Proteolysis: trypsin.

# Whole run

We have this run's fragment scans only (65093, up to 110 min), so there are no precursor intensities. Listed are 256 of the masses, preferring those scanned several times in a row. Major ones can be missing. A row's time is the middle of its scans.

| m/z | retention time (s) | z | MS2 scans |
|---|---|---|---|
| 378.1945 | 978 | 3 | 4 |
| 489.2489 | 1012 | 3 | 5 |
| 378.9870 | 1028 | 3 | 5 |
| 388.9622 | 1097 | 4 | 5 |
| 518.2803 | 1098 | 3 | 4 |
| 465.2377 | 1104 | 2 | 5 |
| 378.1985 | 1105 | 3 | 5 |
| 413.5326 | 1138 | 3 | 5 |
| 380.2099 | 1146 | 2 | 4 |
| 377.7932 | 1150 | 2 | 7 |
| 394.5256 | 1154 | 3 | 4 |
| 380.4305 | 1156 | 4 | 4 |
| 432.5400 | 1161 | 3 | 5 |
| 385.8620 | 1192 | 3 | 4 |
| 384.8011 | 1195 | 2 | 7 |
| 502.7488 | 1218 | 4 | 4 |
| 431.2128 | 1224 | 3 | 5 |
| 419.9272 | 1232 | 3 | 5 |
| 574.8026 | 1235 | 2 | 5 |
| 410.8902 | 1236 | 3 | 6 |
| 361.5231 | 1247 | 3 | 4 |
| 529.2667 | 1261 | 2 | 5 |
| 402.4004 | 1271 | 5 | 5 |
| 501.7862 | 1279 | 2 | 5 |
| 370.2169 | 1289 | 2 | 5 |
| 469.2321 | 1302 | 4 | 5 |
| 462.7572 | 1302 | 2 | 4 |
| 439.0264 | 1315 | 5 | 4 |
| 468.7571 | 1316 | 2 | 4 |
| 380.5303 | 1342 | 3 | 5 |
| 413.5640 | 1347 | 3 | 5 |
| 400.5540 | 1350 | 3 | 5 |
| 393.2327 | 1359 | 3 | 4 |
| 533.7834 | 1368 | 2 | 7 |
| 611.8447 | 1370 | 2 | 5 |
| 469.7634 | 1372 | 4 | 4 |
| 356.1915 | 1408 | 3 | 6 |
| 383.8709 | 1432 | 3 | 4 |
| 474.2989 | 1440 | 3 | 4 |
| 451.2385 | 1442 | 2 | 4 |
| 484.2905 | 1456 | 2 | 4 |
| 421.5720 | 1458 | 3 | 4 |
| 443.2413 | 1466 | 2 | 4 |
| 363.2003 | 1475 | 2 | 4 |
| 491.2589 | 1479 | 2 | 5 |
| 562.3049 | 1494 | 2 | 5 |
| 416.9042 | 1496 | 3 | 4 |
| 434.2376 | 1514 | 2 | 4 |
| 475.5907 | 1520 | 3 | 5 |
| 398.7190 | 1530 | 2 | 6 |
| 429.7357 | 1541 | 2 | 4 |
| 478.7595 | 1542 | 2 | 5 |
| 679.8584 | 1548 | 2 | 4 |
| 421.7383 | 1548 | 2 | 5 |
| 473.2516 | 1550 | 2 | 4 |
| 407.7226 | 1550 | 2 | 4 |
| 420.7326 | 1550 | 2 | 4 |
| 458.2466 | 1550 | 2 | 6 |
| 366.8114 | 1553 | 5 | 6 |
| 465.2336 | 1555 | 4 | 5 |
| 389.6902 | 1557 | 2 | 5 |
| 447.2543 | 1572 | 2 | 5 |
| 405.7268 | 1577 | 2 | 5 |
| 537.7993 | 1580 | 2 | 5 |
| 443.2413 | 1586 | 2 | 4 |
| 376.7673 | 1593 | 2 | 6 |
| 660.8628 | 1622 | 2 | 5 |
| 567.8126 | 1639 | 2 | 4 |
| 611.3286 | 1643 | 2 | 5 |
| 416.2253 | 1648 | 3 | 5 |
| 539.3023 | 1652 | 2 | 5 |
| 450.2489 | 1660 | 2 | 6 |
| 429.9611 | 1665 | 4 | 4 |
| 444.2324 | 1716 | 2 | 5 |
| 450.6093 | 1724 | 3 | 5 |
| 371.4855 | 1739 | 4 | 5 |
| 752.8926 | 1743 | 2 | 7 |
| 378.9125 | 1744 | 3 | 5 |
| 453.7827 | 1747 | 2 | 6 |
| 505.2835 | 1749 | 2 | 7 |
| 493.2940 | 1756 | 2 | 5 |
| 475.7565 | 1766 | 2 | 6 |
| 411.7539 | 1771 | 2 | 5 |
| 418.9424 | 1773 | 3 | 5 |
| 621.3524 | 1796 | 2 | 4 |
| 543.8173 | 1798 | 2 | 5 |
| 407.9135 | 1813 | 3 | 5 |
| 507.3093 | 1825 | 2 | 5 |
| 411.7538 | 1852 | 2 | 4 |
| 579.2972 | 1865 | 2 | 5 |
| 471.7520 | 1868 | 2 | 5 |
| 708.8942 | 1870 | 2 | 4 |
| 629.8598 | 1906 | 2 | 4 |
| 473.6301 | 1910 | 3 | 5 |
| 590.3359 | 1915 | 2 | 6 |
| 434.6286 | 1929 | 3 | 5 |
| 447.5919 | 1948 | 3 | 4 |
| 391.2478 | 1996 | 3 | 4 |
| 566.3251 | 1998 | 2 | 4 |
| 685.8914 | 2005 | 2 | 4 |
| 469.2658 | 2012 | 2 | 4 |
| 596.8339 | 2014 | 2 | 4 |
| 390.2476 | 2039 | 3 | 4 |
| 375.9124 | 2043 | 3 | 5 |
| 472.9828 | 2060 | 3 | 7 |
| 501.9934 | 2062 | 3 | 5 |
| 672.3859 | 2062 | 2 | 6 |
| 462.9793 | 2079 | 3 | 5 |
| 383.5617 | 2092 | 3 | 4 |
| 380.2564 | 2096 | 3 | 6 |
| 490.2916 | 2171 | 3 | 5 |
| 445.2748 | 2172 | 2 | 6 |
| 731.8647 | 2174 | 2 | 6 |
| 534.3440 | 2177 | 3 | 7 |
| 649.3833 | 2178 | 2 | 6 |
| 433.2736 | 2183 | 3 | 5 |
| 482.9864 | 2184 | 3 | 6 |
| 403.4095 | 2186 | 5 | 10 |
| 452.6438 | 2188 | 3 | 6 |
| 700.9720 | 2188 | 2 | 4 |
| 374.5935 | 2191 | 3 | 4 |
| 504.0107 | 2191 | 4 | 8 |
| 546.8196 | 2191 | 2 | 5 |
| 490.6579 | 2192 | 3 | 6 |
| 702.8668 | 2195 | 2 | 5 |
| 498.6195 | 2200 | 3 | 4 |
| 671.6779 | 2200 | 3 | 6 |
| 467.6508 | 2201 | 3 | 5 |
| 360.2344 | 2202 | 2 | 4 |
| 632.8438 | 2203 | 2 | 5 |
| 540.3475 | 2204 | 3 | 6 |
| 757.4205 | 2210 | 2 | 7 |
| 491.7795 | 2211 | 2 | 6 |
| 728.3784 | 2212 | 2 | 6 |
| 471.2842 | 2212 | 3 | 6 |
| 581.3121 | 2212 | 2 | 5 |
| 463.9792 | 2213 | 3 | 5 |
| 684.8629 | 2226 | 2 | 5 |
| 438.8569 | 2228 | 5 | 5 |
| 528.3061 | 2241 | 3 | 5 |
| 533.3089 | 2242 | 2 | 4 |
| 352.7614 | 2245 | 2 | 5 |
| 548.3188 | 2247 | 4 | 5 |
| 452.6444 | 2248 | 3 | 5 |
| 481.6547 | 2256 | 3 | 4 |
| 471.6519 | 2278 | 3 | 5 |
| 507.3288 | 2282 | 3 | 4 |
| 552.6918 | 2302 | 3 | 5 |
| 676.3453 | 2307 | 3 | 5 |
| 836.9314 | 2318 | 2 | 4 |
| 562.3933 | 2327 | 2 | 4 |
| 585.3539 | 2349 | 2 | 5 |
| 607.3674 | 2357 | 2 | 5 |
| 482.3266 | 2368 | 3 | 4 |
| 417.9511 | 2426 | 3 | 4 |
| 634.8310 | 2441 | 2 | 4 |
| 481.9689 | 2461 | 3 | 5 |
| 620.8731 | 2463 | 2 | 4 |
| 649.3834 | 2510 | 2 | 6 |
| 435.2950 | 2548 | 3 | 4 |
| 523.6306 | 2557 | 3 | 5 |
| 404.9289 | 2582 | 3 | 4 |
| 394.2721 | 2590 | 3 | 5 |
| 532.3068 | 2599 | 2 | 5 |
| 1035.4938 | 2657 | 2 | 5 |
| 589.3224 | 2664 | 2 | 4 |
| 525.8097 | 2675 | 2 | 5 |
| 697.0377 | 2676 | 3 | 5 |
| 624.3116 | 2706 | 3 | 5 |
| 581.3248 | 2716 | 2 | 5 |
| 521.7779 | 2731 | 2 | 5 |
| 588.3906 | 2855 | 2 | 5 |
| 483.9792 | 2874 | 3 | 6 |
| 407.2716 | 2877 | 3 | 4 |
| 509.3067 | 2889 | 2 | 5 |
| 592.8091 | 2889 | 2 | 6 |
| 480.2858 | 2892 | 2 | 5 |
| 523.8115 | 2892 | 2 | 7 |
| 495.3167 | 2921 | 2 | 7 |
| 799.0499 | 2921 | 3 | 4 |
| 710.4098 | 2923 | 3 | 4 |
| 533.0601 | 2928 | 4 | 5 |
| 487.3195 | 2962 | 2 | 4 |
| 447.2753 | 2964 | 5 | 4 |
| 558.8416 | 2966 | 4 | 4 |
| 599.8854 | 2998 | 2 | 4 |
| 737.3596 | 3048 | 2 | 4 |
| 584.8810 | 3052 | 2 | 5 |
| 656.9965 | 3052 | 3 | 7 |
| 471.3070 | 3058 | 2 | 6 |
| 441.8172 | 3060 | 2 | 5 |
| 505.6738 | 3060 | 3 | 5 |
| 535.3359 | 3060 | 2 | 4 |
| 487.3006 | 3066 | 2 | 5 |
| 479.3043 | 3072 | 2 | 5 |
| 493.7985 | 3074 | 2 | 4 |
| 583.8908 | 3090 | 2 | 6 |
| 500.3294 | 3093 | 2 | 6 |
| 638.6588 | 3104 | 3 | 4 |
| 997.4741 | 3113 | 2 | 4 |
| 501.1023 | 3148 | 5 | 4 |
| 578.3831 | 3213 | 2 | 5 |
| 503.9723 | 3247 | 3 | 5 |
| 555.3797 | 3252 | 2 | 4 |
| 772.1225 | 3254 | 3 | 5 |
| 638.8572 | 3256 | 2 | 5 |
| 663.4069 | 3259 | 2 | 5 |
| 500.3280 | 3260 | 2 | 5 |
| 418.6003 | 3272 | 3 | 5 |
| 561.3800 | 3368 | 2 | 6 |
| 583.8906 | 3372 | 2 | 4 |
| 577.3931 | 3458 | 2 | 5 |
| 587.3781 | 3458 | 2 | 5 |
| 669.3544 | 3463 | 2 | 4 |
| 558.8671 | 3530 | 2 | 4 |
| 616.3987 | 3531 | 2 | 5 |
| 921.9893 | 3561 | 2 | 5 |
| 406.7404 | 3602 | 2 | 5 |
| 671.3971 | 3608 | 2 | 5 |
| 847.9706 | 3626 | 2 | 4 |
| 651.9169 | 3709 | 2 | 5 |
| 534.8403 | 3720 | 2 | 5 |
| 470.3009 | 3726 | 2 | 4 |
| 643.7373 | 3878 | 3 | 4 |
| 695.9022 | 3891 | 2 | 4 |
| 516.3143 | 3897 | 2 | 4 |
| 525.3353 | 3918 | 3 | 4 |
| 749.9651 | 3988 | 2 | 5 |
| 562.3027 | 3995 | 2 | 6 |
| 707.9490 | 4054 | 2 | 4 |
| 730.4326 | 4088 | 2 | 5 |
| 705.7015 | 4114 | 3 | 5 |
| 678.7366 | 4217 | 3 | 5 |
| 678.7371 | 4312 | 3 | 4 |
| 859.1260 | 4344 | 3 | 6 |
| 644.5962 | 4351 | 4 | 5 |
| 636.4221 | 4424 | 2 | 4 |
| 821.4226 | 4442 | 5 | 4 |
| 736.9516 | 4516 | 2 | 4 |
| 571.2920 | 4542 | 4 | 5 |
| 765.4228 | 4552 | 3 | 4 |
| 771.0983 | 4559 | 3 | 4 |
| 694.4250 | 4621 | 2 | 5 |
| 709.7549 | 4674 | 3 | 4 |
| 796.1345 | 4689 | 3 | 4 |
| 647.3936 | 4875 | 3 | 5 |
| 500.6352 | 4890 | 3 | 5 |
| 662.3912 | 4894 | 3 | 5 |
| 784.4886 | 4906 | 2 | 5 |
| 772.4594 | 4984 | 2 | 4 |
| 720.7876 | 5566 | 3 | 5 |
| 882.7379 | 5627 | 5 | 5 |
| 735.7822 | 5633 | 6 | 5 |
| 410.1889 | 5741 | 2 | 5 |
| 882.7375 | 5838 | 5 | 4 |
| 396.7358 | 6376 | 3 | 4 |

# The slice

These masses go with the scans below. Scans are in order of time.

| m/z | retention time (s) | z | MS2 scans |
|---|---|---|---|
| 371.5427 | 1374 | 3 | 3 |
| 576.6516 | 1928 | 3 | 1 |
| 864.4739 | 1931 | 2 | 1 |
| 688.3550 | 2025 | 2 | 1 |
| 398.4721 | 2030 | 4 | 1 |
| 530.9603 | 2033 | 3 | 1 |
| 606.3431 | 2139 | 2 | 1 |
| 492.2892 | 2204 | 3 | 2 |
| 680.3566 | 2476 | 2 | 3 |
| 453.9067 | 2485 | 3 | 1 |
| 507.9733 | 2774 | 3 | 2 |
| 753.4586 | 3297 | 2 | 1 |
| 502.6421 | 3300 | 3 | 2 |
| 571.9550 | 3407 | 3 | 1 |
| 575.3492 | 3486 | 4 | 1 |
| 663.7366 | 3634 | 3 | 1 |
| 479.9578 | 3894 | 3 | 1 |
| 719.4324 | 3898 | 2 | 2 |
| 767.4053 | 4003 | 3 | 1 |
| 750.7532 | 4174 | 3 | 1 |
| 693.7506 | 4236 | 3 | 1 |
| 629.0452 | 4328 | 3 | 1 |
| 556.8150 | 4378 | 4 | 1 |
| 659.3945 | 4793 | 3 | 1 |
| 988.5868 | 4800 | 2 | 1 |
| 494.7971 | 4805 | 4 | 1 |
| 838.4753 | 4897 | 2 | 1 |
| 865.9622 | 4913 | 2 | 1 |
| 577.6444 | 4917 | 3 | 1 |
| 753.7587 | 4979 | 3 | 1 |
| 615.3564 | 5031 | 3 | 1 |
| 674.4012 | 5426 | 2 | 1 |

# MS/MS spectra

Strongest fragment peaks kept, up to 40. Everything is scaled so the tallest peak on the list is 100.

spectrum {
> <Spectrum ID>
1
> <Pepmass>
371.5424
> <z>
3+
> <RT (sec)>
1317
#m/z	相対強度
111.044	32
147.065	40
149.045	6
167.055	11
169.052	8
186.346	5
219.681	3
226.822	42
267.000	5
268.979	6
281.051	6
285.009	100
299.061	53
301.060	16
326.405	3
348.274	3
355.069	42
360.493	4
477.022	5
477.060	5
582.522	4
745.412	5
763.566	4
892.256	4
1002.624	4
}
Rank 1: unknown

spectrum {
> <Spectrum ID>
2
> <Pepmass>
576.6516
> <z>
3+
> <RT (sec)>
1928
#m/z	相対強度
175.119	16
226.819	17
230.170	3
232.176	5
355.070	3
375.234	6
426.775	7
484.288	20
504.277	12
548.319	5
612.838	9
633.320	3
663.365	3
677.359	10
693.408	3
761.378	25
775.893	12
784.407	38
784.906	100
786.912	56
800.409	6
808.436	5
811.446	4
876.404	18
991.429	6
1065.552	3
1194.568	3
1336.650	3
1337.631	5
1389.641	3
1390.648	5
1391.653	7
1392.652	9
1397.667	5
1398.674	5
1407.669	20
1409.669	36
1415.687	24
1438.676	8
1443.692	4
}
Rank 1: [TMTpro]-K[TMTpro]DDQEETVR (99%)
What each peak is:
761.378 → y6
484.288 → b3 2+
876.404 → y7
175.119 → y1
504.277 → y4
677.359 → b6 2+
612.838 → b5 2+
426.775 → b2 2+
375.234 → y3
991.429 → y8
548.319 → b4 2+
633.320 → y5

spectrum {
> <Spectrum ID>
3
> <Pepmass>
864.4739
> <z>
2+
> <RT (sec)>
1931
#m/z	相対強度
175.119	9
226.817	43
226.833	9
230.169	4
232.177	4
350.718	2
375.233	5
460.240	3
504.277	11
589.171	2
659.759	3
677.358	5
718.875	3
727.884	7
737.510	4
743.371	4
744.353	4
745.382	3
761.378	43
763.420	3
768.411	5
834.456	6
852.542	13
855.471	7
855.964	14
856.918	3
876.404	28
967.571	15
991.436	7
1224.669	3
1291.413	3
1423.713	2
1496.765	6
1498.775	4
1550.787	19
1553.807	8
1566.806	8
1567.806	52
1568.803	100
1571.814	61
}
The same neutral mass as scan 2, in a different charge state and at about the same time. Recurring here: scan 2's b6 2+, y1, y3, y4, y6, y7 and y8.
Rank 1: [TMTpro]-K[TMTpro]DDQEETVR (99%)
What each peak is:
761.378 → y6
876.404 → y7
967.571 → b3
855.964 → precursor-NH3 2+
852.542 → b2
504.277 → y4
175.119 → y1
855.471 → precursor-H2O 2+
991.436 → y8
727.884 → b7 2+
768.411 → b8-H2O 2+
375.233 → y3
677.358 → b6 2+
744.353 → y6-NH3
743.371 → y6-H2O
737.510 → b1
1224.669 → b5
718.875 → b7-H2O 2+

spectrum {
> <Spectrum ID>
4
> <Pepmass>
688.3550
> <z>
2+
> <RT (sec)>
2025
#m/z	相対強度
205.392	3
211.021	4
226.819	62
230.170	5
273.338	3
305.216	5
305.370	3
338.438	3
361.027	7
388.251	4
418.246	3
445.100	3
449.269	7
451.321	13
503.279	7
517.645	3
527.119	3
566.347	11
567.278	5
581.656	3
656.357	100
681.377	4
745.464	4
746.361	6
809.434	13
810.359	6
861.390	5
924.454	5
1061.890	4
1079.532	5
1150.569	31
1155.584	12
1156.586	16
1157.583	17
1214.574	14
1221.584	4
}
Rank 1: [TMTpro]-M[Oxidation]DGADDK[TMTpro] (90%)
What each peak is:
656.357 → precursor-CH4SO 2+
809.434 → y5
451.321 → y1
566.347 → y2
503.279 → b2-CH4SO
810.359 → b5
746.361 → b5-CH4SO
567.278 → b2
924.454 → y6
305.216 → intact tag
861.390 → b6-CH4SO
681.377 → y3

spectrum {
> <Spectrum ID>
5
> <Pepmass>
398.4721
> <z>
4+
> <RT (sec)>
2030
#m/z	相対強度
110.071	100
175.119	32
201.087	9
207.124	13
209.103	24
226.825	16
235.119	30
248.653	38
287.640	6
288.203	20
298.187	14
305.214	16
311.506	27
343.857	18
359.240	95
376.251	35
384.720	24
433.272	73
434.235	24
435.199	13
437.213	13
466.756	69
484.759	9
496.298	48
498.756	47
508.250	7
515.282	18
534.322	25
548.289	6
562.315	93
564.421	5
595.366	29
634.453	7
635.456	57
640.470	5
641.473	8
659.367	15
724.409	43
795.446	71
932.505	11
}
Rank 1: [TMTpro]-AGEPHAEVHALR (99%)
What each peak is:
110.071 → immonium H
359.240 → y3
562.315 → b3
433.272 → b2
795.446 → y7
466.756 → y8 2+
496.298 → y4
498.756 → b7 2+
724.409 → y6
248.653 → y4 2+
376.251 → b1
175.119 → y1
235.119 → PH internal
595.366 → y5
311.506 → y8 3+
534.322 → a3
209.103 → HA internal
434.235 → b6 2+
288.203 → y2
515.282 → y9 2+
343.857 → y9 3+
305.214 → intact tag
659.367 → b4
298.187 → y5 2+
207.124 → PH-CO internal
437.213 → HAEV internal
435.199 → EPHA internal
932.505 → y8
201.087 → AE internal
548.289 → b8 2+

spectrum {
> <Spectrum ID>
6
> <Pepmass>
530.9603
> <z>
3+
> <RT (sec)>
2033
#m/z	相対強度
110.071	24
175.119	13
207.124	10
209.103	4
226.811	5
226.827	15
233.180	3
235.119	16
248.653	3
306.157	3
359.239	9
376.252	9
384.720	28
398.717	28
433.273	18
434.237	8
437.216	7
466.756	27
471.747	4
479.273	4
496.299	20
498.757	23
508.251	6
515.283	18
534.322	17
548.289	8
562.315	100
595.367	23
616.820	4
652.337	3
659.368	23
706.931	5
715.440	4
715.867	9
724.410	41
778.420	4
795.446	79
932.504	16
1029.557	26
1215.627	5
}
The same neutral mass as scan 5, at another charge and at about the same time. The peaks in common include scan 5's y4, y4 2+, y5, y6, y7, y8, y8 2+ and y9 2+.
Rank 1: [TMTpro]-AGEPHAEVHALR (99%)
What each peak is:
562.315 → b3
795.446 → y7
724.410 → y6
398.717 → b5 2+
466.756 → y8 2+
1029.557 → y9
110.071 → immonium H
498.757 → b7 2+
595.367 → y5
659.368 → b4
496.299 → y4
433.273 → b2
515.283 → y9 2+
534.322 → a3
932.504 → y8
235.119 → PH internal
175.119 → y1
207.124 → PH-CO internal
359.239 → y3
376.252 → b1
548.289 → b8 2+
434.237 → b6 2+
437.216 → HAEV internal
1215.627 → y11
778.420 → b5-H2O
209.103 → HA internal
479.273 → y4-NH3
616.820 → b9 2+
306.157 → PHA internal
248.653 → y4 2+
652.337 → b10 2+

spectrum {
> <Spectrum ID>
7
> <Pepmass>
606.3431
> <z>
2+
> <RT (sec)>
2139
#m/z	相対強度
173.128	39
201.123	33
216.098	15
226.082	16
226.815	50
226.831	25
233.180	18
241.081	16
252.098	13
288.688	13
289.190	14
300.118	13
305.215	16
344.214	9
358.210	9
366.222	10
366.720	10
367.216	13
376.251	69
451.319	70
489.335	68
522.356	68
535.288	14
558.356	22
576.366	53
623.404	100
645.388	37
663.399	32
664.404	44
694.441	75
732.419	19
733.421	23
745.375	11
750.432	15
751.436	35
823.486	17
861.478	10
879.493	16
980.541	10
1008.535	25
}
Rank 1: no peptide assigned

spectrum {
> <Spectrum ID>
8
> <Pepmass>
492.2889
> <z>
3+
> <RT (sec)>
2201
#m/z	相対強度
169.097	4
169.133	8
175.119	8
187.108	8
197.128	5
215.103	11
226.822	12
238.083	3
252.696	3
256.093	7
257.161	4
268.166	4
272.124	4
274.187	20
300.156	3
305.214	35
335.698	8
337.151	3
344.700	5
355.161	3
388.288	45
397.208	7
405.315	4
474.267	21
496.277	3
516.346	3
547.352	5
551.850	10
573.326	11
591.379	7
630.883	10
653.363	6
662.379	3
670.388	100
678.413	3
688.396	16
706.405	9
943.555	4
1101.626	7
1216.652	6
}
Rank 1: VDGTK[TMTpro]PVAEVR (99%)
What each peak is:
670.388 → y6
305.214 → intact tag
474.267 → y4
274.187 → y2
688.396 → y10 2+
215.103 → b2
630.883 → y9 2+
551.850 → y7 2+
706.405 → DGTK[TMTpro] internal
187.108 → a2
335.698 → y6 2+
169.133 → PV-CO internal
175.119 → y1
591.379 → GTK[TMTpro] internal
397.208 → PVAE internal
653.363 → y6-NH3
197.128 → PV internal
272.124 → b3
268.166 → PVA internal
257.161 → y2-NH3
300.156 → VAE internal
355.161 → b4-H2O
496.277 → PVAEV internal

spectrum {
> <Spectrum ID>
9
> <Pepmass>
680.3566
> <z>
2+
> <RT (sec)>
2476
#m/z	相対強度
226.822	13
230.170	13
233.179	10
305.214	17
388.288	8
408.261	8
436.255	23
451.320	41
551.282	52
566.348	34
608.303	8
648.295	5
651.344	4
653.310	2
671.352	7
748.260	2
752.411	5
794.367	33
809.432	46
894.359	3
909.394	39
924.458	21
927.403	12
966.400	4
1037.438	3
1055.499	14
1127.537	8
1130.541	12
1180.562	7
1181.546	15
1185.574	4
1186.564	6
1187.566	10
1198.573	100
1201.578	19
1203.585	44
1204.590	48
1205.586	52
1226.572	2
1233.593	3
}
Compared with scan 4, this peptide measures about 16.00 Da lighter. Recurring here: that scan's y1, y2, y5 and y6. Shifted by that mass: scan 4's b2 to 551.282, b5 to 794.367.
Rank 1: [TMTpro]-MDGADDK[TMTpro] (99%)
What each peak is:
551.282 → b2
809.432 → y5
451.320 → y1
909.394 → b6
566.348 → y2
794.367 → b5
436.255 → b1
924.458 → y6
305.214 → intact tag
408.261 → a1
608.303 → b3
671.352 → precursor-H2O 2+
752.411 → y4

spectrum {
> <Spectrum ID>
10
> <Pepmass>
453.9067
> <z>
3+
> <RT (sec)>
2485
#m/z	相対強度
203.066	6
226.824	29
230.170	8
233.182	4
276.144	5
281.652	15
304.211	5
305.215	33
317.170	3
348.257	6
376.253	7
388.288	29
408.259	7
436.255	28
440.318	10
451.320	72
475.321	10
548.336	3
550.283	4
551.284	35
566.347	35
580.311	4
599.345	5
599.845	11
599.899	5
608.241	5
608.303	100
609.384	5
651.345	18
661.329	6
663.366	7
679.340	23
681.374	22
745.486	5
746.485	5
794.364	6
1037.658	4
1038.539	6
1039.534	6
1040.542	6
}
Same neutral mass as scan 9, at another charge and at about the same time. The peaks in common include that scan's b1, b2, b3, b5, y1 and y2.
Rank 1: [TMTpro]-MDGADDK[TMTpro] (99%)
What each peak is:
608.303 → b3
451.320 → y1
551.284 → b2
566.347 → y2
305.215 → intact tag
436.255 → b1
679.340 → b4
681.374 → y3
651.345 → a4
663.366 → y3-H2O
408.259 → a1
661.329 → b4-H2O
794.364 → b5
580.311 → a3
548.336 → y2-H2O

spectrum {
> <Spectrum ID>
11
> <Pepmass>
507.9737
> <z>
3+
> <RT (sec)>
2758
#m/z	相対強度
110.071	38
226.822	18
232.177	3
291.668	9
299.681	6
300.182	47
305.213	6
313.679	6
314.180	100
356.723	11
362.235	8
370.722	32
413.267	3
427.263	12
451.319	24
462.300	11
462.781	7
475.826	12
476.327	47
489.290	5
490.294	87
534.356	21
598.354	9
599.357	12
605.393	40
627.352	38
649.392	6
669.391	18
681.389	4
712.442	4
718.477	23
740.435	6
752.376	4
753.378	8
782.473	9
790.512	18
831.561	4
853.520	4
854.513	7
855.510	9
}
Rank 1: [TMTpro]-GQHLLAM[Oxidation]K[TMTpro] (99%)
What each peak is:
314.180 → b3 2+
490.294 → b2
605.393 → y3-CH4SO
627.352 → b3
110.071 → immonium H
370.722 → b4 2+
451.319 → y1
718.477 → y4-CH4SO
534.356 → y2-CH4SO
669.391 → y3
599.357 → a3
427.263 → b5 2+
462.300 → a2
598.354 → y2
782.473 → y4
362.235 → b1
462.781 → b6 2+
305.213 → intact tag
740.435 → b4
299.681 → y2 2+
853.520 → b5
712.442 → a4
831.561 → y5-CH4SO

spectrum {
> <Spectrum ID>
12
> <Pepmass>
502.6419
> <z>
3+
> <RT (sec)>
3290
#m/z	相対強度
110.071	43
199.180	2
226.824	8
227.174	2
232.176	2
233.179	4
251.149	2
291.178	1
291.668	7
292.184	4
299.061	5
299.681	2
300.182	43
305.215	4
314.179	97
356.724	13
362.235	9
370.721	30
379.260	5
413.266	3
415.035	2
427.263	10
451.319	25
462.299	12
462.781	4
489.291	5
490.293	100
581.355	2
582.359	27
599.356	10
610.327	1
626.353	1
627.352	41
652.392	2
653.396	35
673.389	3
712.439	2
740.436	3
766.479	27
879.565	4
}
Relative to scan 11, this peptide measures about 16.00 Da lighter. Recurring here: that scan's b2, b3, b3 2+, b4, b4 2+, b5 2+, b6 2+ and y1. Moved by the same mass: scan 11's y2 to 582.359, y3 to 653.396, y4 to 766.479.
Rank 1: [TMTpro]-GQHLLAMK[TMTpro] (99%)
What each peak is:
490.293 → b2
314.179 → b3 2+
110.071 → immonium H
627.352 → b3
653.396 → y3
370.721 → b4 2+
766.479 → y4
582.359 → y2
451.319 → y1
462.299 → a2
599.356 → a3
427.263 → b5 2+
362.235 → b1
305.215 → intact tag
879.565 → y5
462.781 → b6 2+
740.436 → b4
199.180 → LL-CO internal
712.439 → a4
227.174 → LL internal
251.149 → HL internal
610.327 → b3-NH3

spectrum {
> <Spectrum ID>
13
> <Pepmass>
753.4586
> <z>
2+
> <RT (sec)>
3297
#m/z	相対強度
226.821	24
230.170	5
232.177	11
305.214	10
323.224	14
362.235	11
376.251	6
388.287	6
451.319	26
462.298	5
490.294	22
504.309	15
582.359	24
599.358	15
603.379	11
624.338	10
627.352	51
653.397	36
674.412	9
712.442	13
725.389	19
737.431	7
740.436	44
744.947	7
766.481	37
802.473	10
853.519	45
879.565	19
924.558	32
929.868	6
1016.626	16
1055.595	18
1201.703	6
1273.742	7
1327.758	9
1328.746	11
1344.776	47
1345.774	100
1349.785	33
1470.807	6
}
Same neutral mass as scan 12, in a different charge state and at about the same time. Shared peaks include scan 12's b2, b3, b4, y1, y2, y3, y4 and y5.
Rank 1: [TMTpro]-GQHLLAMK[TMTpro] (99%)
What each peak is:
627.352 → b3
853.519 → b5
740.436 → b4
766.481 → y4
653.397 → y3
924.558 → b6
451.319 → y1
582.359 → y2
490.294 → b2
879.565 → y5
1055.595 → b7
1016.626 → y6
599.358 → a3
712.442 → a4
362.235 → b1
305.214 → intact tag
744.947 → precursor-NH3 2+
462.298 → a2

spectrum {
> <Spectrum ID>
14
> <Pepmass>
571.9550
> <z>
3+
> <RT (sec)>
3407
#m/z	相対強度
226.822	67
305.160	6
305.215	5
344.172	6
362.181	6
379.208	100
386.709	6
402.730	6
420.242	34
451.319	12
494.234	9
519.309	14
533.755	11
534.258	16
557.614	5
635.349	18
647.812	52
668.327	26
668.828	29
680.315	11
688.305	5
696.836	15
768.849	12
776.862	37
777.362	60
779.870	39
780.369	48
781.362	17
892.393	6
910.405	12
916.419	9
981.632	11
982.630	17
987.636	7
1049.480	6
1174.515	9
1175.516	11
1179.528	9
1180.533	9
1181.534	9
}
Rank 1: [TMTpro]-DVERETWDGFR (99%)
What each peak is:
379.208 → y3
647.812 → y10 2+
420.242 → b1
668.828 → b8 2+ isotope
668.327 → b8 2+
781.362 → y6
696.836 → b9 2+
519.309 → b2
910.405 → y7
680.315 → y5
533.755 → y8 2+
494.234 → y4
362.181 → y3-NH3
892.393 → y7-H2O
402.730 → b4 2+
1049.480 → y8-NH3
305.160 → y2-NH3
305.215 → intact tag

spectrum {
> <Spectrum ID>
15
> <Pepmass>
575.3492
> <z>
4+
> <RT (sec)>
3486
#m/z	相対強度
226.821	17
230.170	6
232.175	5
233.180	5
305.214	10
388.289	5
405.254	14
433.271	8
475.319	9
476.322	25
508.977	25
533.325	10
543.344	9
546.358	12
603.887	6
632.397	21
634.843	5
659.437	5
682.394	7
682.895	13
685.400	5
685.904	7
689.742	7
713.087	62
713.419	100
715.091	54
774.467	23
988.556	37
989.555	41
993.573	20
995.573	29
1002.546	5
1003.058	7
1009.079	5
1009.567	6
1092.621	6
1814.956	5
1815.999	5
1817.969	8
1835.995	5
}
Rank 1: [TMTpro]-GALLDK[TMTpro]GPEAMK[TMTpro]R (99%)
What each peak is:
508.977 → y8 3+
774.467 → b5
632.397 → b7 2+
405.254 → y4 2+
546.358 → b3
305.214 → intact tag
433.271 → b2
1092.621 → y7
603.887 → b6 2+
659.437 → b4

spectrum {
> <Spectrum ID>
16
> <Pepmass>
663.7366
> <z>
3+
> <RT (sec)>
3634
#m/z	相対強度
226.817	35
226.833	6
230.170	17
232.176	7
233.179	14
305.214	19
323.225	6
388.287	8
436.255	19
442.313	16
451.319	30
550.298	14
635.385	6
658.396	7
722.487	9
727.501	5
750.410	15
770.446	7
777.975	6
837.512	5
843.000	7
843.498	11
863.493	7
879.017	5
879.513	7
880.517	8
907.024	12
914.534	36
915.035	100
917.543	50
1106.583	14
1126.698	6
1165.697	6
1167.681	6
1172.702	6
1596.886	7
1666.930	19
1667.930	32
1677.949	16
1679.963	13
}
Rank 1: [TMTpro]-MNLSIQDK[TMTpro]K[TMTpro] (99%)
What each peak is:
451.319 → y1
436.255 → b1
305.214 → intact tag
442.313 → y2 2+
750.410 → b4
1106.583 → b7
550.298 → b2
863.493 → b5
1126.698 → y4
635.385 → a3

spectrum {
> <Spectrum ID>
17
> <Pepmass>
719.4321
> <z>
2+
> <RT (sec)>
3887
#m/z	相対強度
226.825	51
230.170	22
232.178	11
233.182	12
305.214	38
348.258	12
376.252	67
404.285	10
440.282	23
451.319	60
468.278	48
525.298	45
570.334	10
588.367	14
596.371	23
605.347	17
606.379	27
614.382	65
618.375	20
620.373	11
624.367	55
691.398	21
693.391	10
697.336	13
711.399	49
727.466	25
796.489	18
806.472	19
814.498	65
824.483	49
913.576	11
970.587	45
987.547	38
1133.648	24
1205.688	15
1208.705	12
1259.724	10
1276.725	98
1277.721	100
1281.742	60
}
Rank 1: [TMTpro]-YGVSLYK[TMTpro] (99%)
What each peak is:
614.382 → y2
814.498 → y4
451.319 → y1
624.367 → b3
824.483 → b5
711.399 → b4
468.278 → b1
525.298 → b2
970.587 → y6
987.547 → b6
305.214 → intact tag
727.466 → y3
596.371 → a3
440.282 → a1
806.472 → b5-H2O
796.489 → y4-H2O
693.391 → b4-H2O

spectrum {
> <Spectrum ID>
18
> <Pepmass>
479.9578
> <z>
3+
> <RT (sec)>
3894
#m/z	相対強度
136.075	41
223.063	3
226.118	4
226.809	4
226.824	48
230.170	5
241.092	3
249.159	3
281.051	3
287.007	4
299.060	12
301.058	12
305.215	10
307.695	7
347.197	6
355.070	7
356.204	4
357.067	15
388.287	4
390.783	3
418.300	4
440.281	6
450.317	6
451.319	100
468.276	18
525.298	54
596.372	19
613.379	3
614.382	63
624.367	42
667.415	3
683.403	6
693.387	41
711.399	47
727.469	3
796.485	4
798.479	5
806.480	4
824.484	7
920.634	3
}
The same neutral mass as scan 17, at another charge and at about the same time. The peaks in common include that scan's b1, b2, b3, b4, b5, y1, y2 and y3.
Rank 1: [TMTpro]-YGVSLYK[TMTpro] (99%)
What each peak is:
451.319 → y1
614.382 → y2
525.298 → b2
711.399 → b4
624.367 → b3
136.075 → immonium Y
693.387 → b4-H2O
596.372 → a3
468.276 → b1
305.215 → intact tag
307.695 → y2 2+
824.484 → b5
683.403 → a4
440.281 → a1
806.480 → b5-H2O
796.485 → y4-H2O
727.469 → y3

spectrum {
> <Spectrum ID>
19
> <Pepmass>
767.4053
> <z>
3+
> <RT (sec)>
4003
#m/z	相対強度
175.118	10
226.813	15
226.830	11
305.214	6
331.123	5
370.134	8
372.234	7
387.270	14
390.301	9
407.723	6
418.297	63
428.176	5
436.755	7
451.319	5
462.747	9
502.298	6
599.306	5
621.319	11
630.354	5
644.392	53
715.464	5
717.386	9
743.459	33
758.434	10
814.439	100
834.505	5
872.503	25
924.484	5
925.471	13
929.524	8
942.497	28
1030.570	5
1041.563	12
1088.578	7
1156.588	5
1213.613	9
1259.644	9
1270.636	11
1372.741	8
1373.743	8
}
Rank 1: [TMTpro]-LPQ[Deamidated]VEGTGGDVQPSQDLVR (95%)
What each peak is:
814.439 → y7
418.297 → b1
644.392 → b3
743.459 → b4
942.497 → y8
872.503 → b5
387.270 → y3
925.471 → y8-NH3
1041.563 → y9
1270.636 → y12
175.118 → y1
717.386 → y6
1213.613 → y11
390.301 → a1
1259.644 → b10
462.747 → y8-H2O 2+
929.524 → b6
502.298 → y4
407.723 → y7 2+
305.214 → intact tag
1156.588 → y10
630.354 → y5
331.123 → SQD internal
924.484 → y8-H2O
1030.570 → b7
428.176 → PSQD internal
715.464 → a4

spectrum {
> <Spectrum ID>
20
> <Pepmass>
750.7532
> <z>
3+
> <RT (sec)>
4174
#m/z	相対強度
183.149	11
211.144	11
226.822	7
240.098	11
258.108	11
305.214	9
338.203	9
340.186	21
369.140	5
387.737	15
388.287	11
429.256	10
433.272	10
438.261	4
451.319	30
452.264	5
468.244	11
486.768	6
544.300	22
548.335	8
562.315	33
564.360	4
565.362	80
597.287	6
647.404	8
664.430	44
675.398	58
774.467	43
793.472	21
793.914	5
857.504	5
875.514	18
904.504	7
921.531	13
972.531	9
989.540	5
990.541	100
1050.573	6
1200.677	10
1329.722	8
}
Rank 1: [TMTpro]-QEIVTDPLEQEVNK[TMTpro] (99%)
What each peak is:
990.541 → b6
565.362 → y2
675.398 → b3
664.430 → y3
774.467 → b4
562.315 → b2
451.319 → y1
544.300 → b2-H2O
793.472 → y4
340.186 → PLE internal
875.514 → b5
921.531 → y5
468.244 → PLEQ internal
258.108 → EQ internal
183.149 → PL-CO internal
240.098 → EQ-H2O internal
211.144 → PL internal
1200.677 → b8
433.272 → b1
972.531 → b6-H2O
305.214 → intact tag
647.404 → a3
1329.722 → b9
548.335 → y2-NH3
904.504 → y5-NH3
1050.573 → y6
597.287 → PLEQE internal
857.504 → b5-H2O
452.264 → y5-H2O 2+

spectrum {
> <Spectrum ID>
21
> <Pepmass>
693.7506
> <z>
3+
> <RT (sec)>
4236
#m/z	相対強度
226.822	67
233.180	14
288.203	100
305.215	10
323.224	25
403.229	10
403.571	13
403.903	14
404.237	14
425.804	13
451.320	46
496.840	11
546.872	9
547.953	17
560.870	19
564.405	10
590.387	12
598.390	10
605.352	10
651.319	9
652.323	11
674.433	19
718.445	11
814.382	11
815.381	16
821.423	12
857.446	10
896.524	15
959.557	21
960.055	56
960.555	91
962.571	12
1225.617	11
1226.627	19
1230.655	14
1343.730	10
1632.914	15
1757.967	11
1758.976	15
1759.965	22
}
Rank 1: [TMTpro]-K[TMTpro]LAAQLNLTDDIR (99%)
What each peak is:
288.203 → y2
674.433 → b7 2+
560.870 → b5 2+
896.524 → b11 2+
425.804 → b2 2+
496.840 → b4 2+
403.229 → y3
305.215 → intact tag

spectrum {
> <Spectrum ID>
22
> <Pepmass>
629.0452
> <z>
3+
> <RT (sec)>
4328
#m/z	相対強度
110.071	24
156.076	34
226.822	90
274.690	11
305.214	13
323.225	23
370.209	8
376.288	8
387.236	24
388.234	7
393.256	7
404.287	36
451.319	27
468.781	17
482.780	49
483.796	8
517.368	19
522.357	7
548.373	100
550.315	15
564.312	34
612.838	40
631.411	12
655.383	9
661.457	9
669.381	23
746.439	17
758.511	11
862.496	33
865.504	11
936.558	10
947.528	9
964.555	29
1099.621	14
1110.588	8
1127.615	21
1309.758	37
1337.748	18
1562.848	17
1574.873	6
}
Rank 1: [TMTpro]-RFNLEYPLPK[TMTpro] (99%)
What each peak is:
548.373 → y2
482.780 → b5 2+
612.838 → b7 2+
1309.758 → a8
564.312 → b6 2+
964.555 → b5
451.319 → y1
669.381 → b8 2+
1127.615 → b6
1337.748 → b8
1099.621 → a6
305.214 → intact tag
758.511 → y4
274.690 → y2 2+
936.558 → a5
947.528 → b5-NH3
661.457 → y3
1110.588 → b6-NH3

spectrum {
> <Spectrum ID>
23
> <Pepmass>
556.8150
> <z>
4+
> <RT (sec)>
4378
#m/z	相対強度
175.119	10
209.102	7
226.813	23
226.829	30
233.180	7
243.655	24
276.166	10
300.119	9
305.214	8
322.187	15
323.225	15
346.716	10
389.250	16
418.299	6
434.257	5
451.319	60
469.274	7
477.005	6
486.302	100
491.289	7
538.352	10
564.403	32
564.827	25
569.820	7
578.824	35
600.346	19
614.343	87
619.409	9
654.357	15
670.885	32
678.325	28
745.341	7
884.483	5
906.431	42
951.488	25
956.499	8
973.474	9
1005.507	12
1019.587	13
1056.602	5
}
Rank 1: [TMTpro]-TGSGIWLHAIPDSVPLTR (90%)
What each peak is:
486.302 → y4
614.343 → b9 2+
578.824 → b8 2+
670.885 → b10 2+
243.655 → y4 2+
389.250 → y3
322.187 → LHA internal
1019.587 → b7
276.166 → y2
175.119 → y1
300.119 → PDS internal
305.214 → intact tag
469.274 → y4-NH3
569.820 → b8-H2O 2+
209.102 → HA internal
884.483 → y8

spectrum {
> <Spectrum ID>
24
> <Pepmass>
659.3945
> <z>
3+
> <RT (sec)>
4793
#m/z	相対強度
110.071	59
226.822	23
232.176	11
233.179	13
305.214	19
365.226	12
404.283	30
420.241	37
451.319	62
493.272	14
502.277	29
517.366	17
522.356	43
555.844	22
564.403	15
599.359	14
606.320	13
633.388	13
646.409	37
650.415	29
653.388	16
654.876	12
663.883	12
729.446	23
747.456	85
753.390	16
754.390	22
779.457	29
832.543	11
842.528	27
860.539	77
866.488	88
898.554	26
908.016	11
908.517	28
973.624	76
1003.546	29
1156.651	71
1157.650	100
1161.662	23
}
Rank 1: [TMTpro]-VLETILHSEQAK[TMTpro] (99%)
What each peak is:
866.488 → y5
747.456 → b4
860.539 → b5
973.624 → b6
451.319 → y1
110.071 → immonium H
522.356 → y2
646.409 → b3
404.283 → b1
779.457 → y4
1003.546 → y6
502.277 → y6 2+
650.415 → y3
842.528 → b5-H2O
729.446 → b4-H2O
555.844 → b7 2+
305.214 → intact tag
517.366 → b2
653.388 → precursor-H2O 3+
599.359 → b8 2+
493.272 → y6-H2O 2+
633.388 → y3-NH3
654.876 → b9-H2O 2+
663.883 → b9 2+
832.543 → a5

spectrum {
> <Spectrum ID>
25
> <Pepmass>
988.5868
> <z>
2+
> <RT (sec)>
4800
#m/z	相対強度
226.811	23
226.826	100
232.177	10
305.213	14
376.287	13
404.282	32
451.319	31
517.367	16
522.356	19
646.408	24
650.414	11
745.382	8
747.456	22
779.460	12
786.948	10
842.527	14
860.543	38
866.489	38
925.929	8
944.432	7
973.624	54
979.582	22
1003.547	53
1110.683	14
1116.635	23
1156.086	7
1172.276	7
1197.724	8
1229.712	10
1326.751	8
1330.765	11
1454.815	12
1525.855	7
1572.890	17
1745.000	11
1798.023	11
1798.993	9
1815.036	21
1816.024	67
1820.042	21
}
Same neutral mass as scan 24, in a different charge state and at about the same time. Recurring here: scan 24's b5, b6, y1, y2, y3, y4, y5 and y6.
Rank 1: [TMTpro]-VLETILHSEQAK[TMTpro] (99%)
What each peak is:
973.624 → b6
1003.547 → y6
866.489 → y5
860.543 → b5
404.282 → b1
451.319 → y1
646.408 → b3
1116.635 → y7
979.582 → precursor-H2O 2+
747.456 → b4
522.356 → y2
1572.890 → y11
517.367 → b2
842.527 → b5-H2O
305.213 → intact tag
1110.683 → b7
376.287 → a1
779.460 → y4
1454.815 → b10
650.414 → y3
1330.765 → y9
786.948 → y11 2+
1229.712 → y8
1197.724 → b8
1326.751 → b9
1525.855 → b11

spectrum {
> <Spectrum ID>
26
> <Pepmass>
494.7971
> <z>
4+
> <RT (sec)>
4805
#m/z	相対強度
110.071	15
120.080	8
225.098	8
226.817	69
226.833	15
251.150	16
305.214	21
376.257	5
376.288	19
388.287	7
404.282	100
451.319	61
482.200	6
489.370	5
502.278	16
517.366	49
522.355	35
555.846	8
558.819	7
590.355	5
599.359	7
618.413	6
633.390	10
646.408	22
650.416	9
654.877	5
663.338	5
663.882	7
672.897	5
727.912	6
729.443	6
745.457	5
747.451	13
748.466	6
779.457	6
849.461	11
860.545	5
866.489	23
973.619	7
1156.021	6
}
The same neutral mass as scan 25, in a different charge state and at about the same time. The peaks in common include scan 25's b4, b5, b6, y1, y2, y3, y4 and y5.
Rank 1: [TMTpro]-VLETILHSEQAK[TMTpro] (99%)
What each peak is:
404.282 → b1
451.319 → y1
517.366 → b2
522.355 → y2
866.489 → y5
646.408 → b3
305.214 → intact tag
376.288 → a1
502.278 → y6 2+
251.150 → LH internal
110.071 → immonium H
747.451 → b4
849.461 → y5-NH3
633.390 → y3-NH3
650.416 → y3
555.846 → b7 2+
225.098 → HS internal
599.359 → b8 2+
663.882 → b9 2+
558.819 → y7 2+
973.619 → b6
729.443 → b4-H2O
618.413 → a3
727.912 → b10 2+
779.457 → y4
482.200 → HSEQ internal
860.545 → b5
590.355 → b8-H2O 2+
489.370 → a2
654.877 → b9-H2O 2+

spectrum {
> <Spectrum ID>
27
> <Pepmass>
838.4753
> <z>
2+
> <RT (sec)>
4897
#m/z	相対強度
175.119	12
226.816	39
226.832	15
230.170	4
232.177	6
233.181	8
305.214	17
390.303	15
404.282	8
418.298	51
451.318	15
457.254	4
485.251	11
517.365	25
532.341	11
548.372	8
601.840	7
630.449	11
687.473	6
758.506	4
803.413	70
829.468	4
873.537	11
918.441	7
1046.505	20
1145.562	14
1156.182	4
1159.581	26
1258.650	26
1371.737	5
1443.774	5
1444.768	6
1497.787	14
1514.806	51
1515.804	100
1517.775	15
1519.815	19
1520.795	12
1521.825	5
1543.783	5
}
Rank 1: [TMTpro]-LVIGADGANSWLR (99%)
What each peak is:
803.413 → y7
418.298 → b1
1159.581 → y11
1258.650 → y12
517.365 → b2
1046.505 → y10
305.214 → intact tag
390.303 → a1
175.119 → y1
873.537 → b6
630.449 → b3
918.441 → y8
687.473 → b4
758.506 → b5
457.254 → y3-NH3
829.468 → precursor-H2O 2+

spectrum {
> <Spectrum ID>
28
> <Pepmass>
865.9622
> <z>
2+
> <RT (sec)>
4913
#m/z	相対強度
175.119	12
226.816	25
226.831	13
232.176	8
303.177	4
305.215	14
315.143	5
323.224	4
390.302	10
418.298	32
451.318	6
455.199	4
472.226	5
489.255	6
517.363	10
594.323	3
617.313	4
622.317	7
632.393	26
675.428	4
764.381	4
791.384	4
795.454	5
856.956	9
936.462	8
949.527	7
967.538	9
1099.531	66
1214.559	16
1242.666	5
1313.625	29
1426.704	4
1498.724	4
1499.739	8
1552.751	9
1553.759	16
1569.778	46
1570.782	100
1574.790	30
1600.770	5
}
Rank 1: [TMTpro]-LVDYATFQWQR (99%)
What each peak is:
1099.531 → y8
418.298 → b1
1313.625 → y10
632.393 → b3
1214.559 → y9
305.215 → intact tag
175.119 → y1
390.302 → a1
517.363 → b2
967.538 → b6
856.956 → precursor-H2O 2+
936.462 → y7
949.527 → b6-H2O
489.255 → y3
1242.666 → b8
795.454 → b4
472.226 → y3-NH3
315.143 → QW internal
764.381 → y5
303.177 → y2
617.313 → y4

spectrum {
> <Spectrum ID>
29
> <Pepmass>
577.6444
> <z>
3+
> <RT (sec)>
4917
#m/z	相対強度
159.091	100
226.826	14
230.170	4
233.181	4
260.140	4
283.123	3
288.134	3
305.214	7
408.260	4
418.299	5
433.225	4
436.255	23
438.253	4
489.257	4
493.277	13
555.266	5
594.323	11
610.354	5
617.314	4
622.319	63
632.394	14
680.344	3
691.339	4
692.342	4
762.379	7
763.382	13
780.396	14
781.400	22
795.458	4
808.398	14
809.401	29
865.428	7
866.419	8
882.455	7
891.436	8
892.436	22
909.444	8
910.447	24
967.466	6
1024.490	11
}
Same neutral mass as scan 28, at another charge and at about the same time. The peaks in common include that scan's b1, b3, b4, y3 and y4.
Rank 1: [TMTpro]-LVDYATFQWQR (99%)
What each peak is:
159.091 → immonium W
632.394 → b3
305.214 → intact tag
865.428 → y6
418.299 → b1
617.314 → y4
795.458 → b4
489.257 → y3

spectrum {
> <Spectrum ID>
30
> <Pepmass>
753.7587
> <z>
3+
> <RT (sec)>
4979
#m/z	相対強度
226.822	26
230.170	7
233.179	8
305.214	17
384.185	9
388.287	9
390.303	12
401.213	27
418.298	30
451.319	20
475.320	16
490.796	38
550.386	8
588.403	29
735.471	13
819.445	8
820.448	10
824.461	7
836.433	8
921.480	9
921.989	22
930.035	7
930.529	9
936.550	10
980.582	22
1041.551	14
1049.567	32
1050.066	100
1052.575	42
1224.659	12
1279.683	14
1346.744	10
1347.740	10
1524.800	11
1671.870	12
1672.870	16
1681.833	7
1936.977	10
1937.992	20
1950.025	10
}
Rank 1: [TMTpro]-LGIFSNVEDFK[TMTpro]PER (99%)
What each peak is:
490.796 → y5 2+
418.298 → b1
588.403 → b3
401.213 → y3
980.582 → y5
305.214 → intact tag
475.320 → b2
1672.870 → y11 isotope
1279.683 → b9
735.471 → b4
390.303 → a1
1224.659 → y7
1671.870 → y11
1524.800 → y10
936.550 → b6
921.480 → y13 2+
930.529 → b11 2+ isotope
384.185 → y3-NH3
836.433 → y11 2+
930.035 → b11 2+

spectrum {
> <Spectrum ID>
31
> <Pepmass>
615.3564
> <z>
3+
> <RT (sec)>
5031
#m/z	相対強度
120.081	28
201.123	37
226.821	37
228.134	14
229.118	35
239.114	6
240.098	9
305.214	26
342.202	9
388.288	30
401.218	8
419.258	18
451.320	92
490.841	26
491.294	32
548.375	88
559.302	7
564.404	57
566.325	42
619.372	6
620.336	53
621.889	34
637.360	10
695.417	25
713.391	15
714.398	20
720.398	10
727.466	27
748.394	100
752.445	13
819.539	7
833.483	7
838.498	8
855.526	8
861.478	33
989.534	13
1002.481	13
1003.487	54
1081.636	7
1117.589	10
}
Rank 1: [TMTpro]-WEQIQQYLK[TMTpro] (99%)
What each peak is:
748.394 → b3
451.320 → y1
564.404 → y2
620.336 → b2
861.478 → b4
491.294 → b1
727.466 → y3
305.214 → intact tag
989.534 → b5
720.398 → a3
1117.589 → b6
855.526 → y4
838.498 → y4-NH3
833.483 → a4

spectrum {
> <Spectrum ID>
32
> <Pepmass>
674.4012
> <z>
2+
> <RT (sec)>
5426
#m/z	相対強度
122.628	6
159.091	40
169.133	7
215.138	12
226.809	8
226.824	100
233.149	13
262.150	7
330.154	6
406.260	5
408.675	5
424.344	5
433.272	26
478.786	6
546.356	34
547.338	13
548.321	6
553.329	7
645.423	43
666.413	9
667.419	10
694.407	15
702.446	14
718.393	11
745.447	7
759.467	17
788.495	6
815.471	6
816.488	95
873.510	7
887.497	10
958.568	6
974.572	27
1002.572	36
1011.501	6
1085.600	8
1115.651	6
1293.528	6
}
Rank 1: [TMTpro]-QLVGGGWITL (99%)
What each peak is:
816.488 → b6
645.423 → b3
159.091 → immonium W
1002.572 → b7
546.356 → b2
974.572 → a7
433.272 → b1
759.467 → b5
702.446 → b4
233.149 → y2
215.138 → y2-H2O
1115.651 → b8
788.495 → a6
Another precursor seems to contribute: [TMTpro]-LEFIGAPTPLEYLPR/3 at m/z 674.05, with b2 547.338, y4 548.321, b3 694.407, y7 887.497, y9 1085.600

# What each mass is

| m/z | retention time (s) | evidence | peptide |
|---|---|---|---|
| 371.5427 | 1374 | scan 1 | no label |
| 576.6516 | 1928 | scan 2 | [TMTpro]-K[TMTpro]DDQEETVR |
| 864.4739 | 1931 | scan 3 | [TMTpro]-K[TMTpro]DDQEETVR |
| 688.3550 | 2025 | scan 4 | [TMTpro]-M[Oxidation]DGADDK[TMTpro] |
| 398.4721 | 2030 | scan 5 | [TMTpro]-AGEPHAEVHALR |
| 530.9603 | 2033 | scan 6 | [TMTpro]-AGEPHAEVHALR |
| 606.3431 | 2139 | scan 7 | no label |
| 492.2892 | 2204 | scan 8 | VDGTK[TMTpro]PVAEVR |
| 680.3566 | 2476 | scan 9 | [TMTpro]-MDGADDK[TMTpro] |
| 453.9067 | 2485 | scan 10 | [TMTpro]-MDGADDK[TMTpro] |
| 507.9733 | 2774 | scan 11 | [TMTpro]-GQHLLAM[Oxidation]K[TMTpro] |
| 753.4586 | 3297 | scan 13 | [TMTpro]-GQHLLAMK[TMTpro] |
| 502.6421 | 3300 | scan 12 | [TMTpro]-GQHLLAMK[TMTpro] |
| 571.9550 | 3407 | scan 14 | [TMTpro]-DVERETWDGFR |
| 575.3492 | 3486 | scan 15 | [TMTpro]-GALLDK[TMTpro]GPEAMK[TMTpro]R |
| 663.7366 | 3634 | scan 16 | [TMTpro]-MNLSIQDK[TMTpro]K[TMTpro] |
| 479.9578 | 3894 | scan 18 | [TMTpro]-YGVSLYK[TMTpro] |
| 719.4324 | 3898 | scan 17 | [TMTpro]-YGVSLYK[TMTpro] |
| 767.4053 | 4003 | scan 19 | [TMTpro]-LPQ[Deamidated]VEGTGGDVQPSQDLVR |
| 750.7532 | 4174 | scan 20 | [TMTpro]-QEIVTDPLEQEVNK[TMTpro] |
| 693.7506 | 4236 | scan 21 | [TMTpro]-K[TMTpro]LAAQLNLTDDIR |
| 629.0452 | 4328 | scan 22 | [TMTpro]-RFNLEYPLPK[TMTpro] |
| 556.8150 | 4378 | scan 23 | [TMTpro]-TGSGIWLHAIPDSVPLTR |
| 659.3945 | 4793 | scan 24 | [TMTpro]-VLETILHSEQAK[TMTpro] |
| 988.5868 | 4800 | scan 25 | [TMTpro]-VLETILHSEQAK[TMTpro] |
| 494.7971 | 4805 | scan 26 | [TMTpro]-VLETILHSEQAK[TMTpro] |
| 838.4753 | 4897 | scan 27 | [TMTpro]-LVIGADGANSWLR |
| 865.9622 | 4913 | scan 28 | [TMTpro]-LVDYATFQWQR |
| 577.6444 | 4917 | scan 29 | [TMTpro]-LVDYATFQWQR |
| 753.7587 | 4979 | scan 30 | [TMTpro]-LGIFSNVEDFK[TMTpro]PER |
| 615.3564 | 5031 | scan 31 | [TMTpro]-WEQIQQYLK[TMTpro] |
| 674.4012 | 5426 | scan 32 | [TMTpro]-QLVGGGWITL |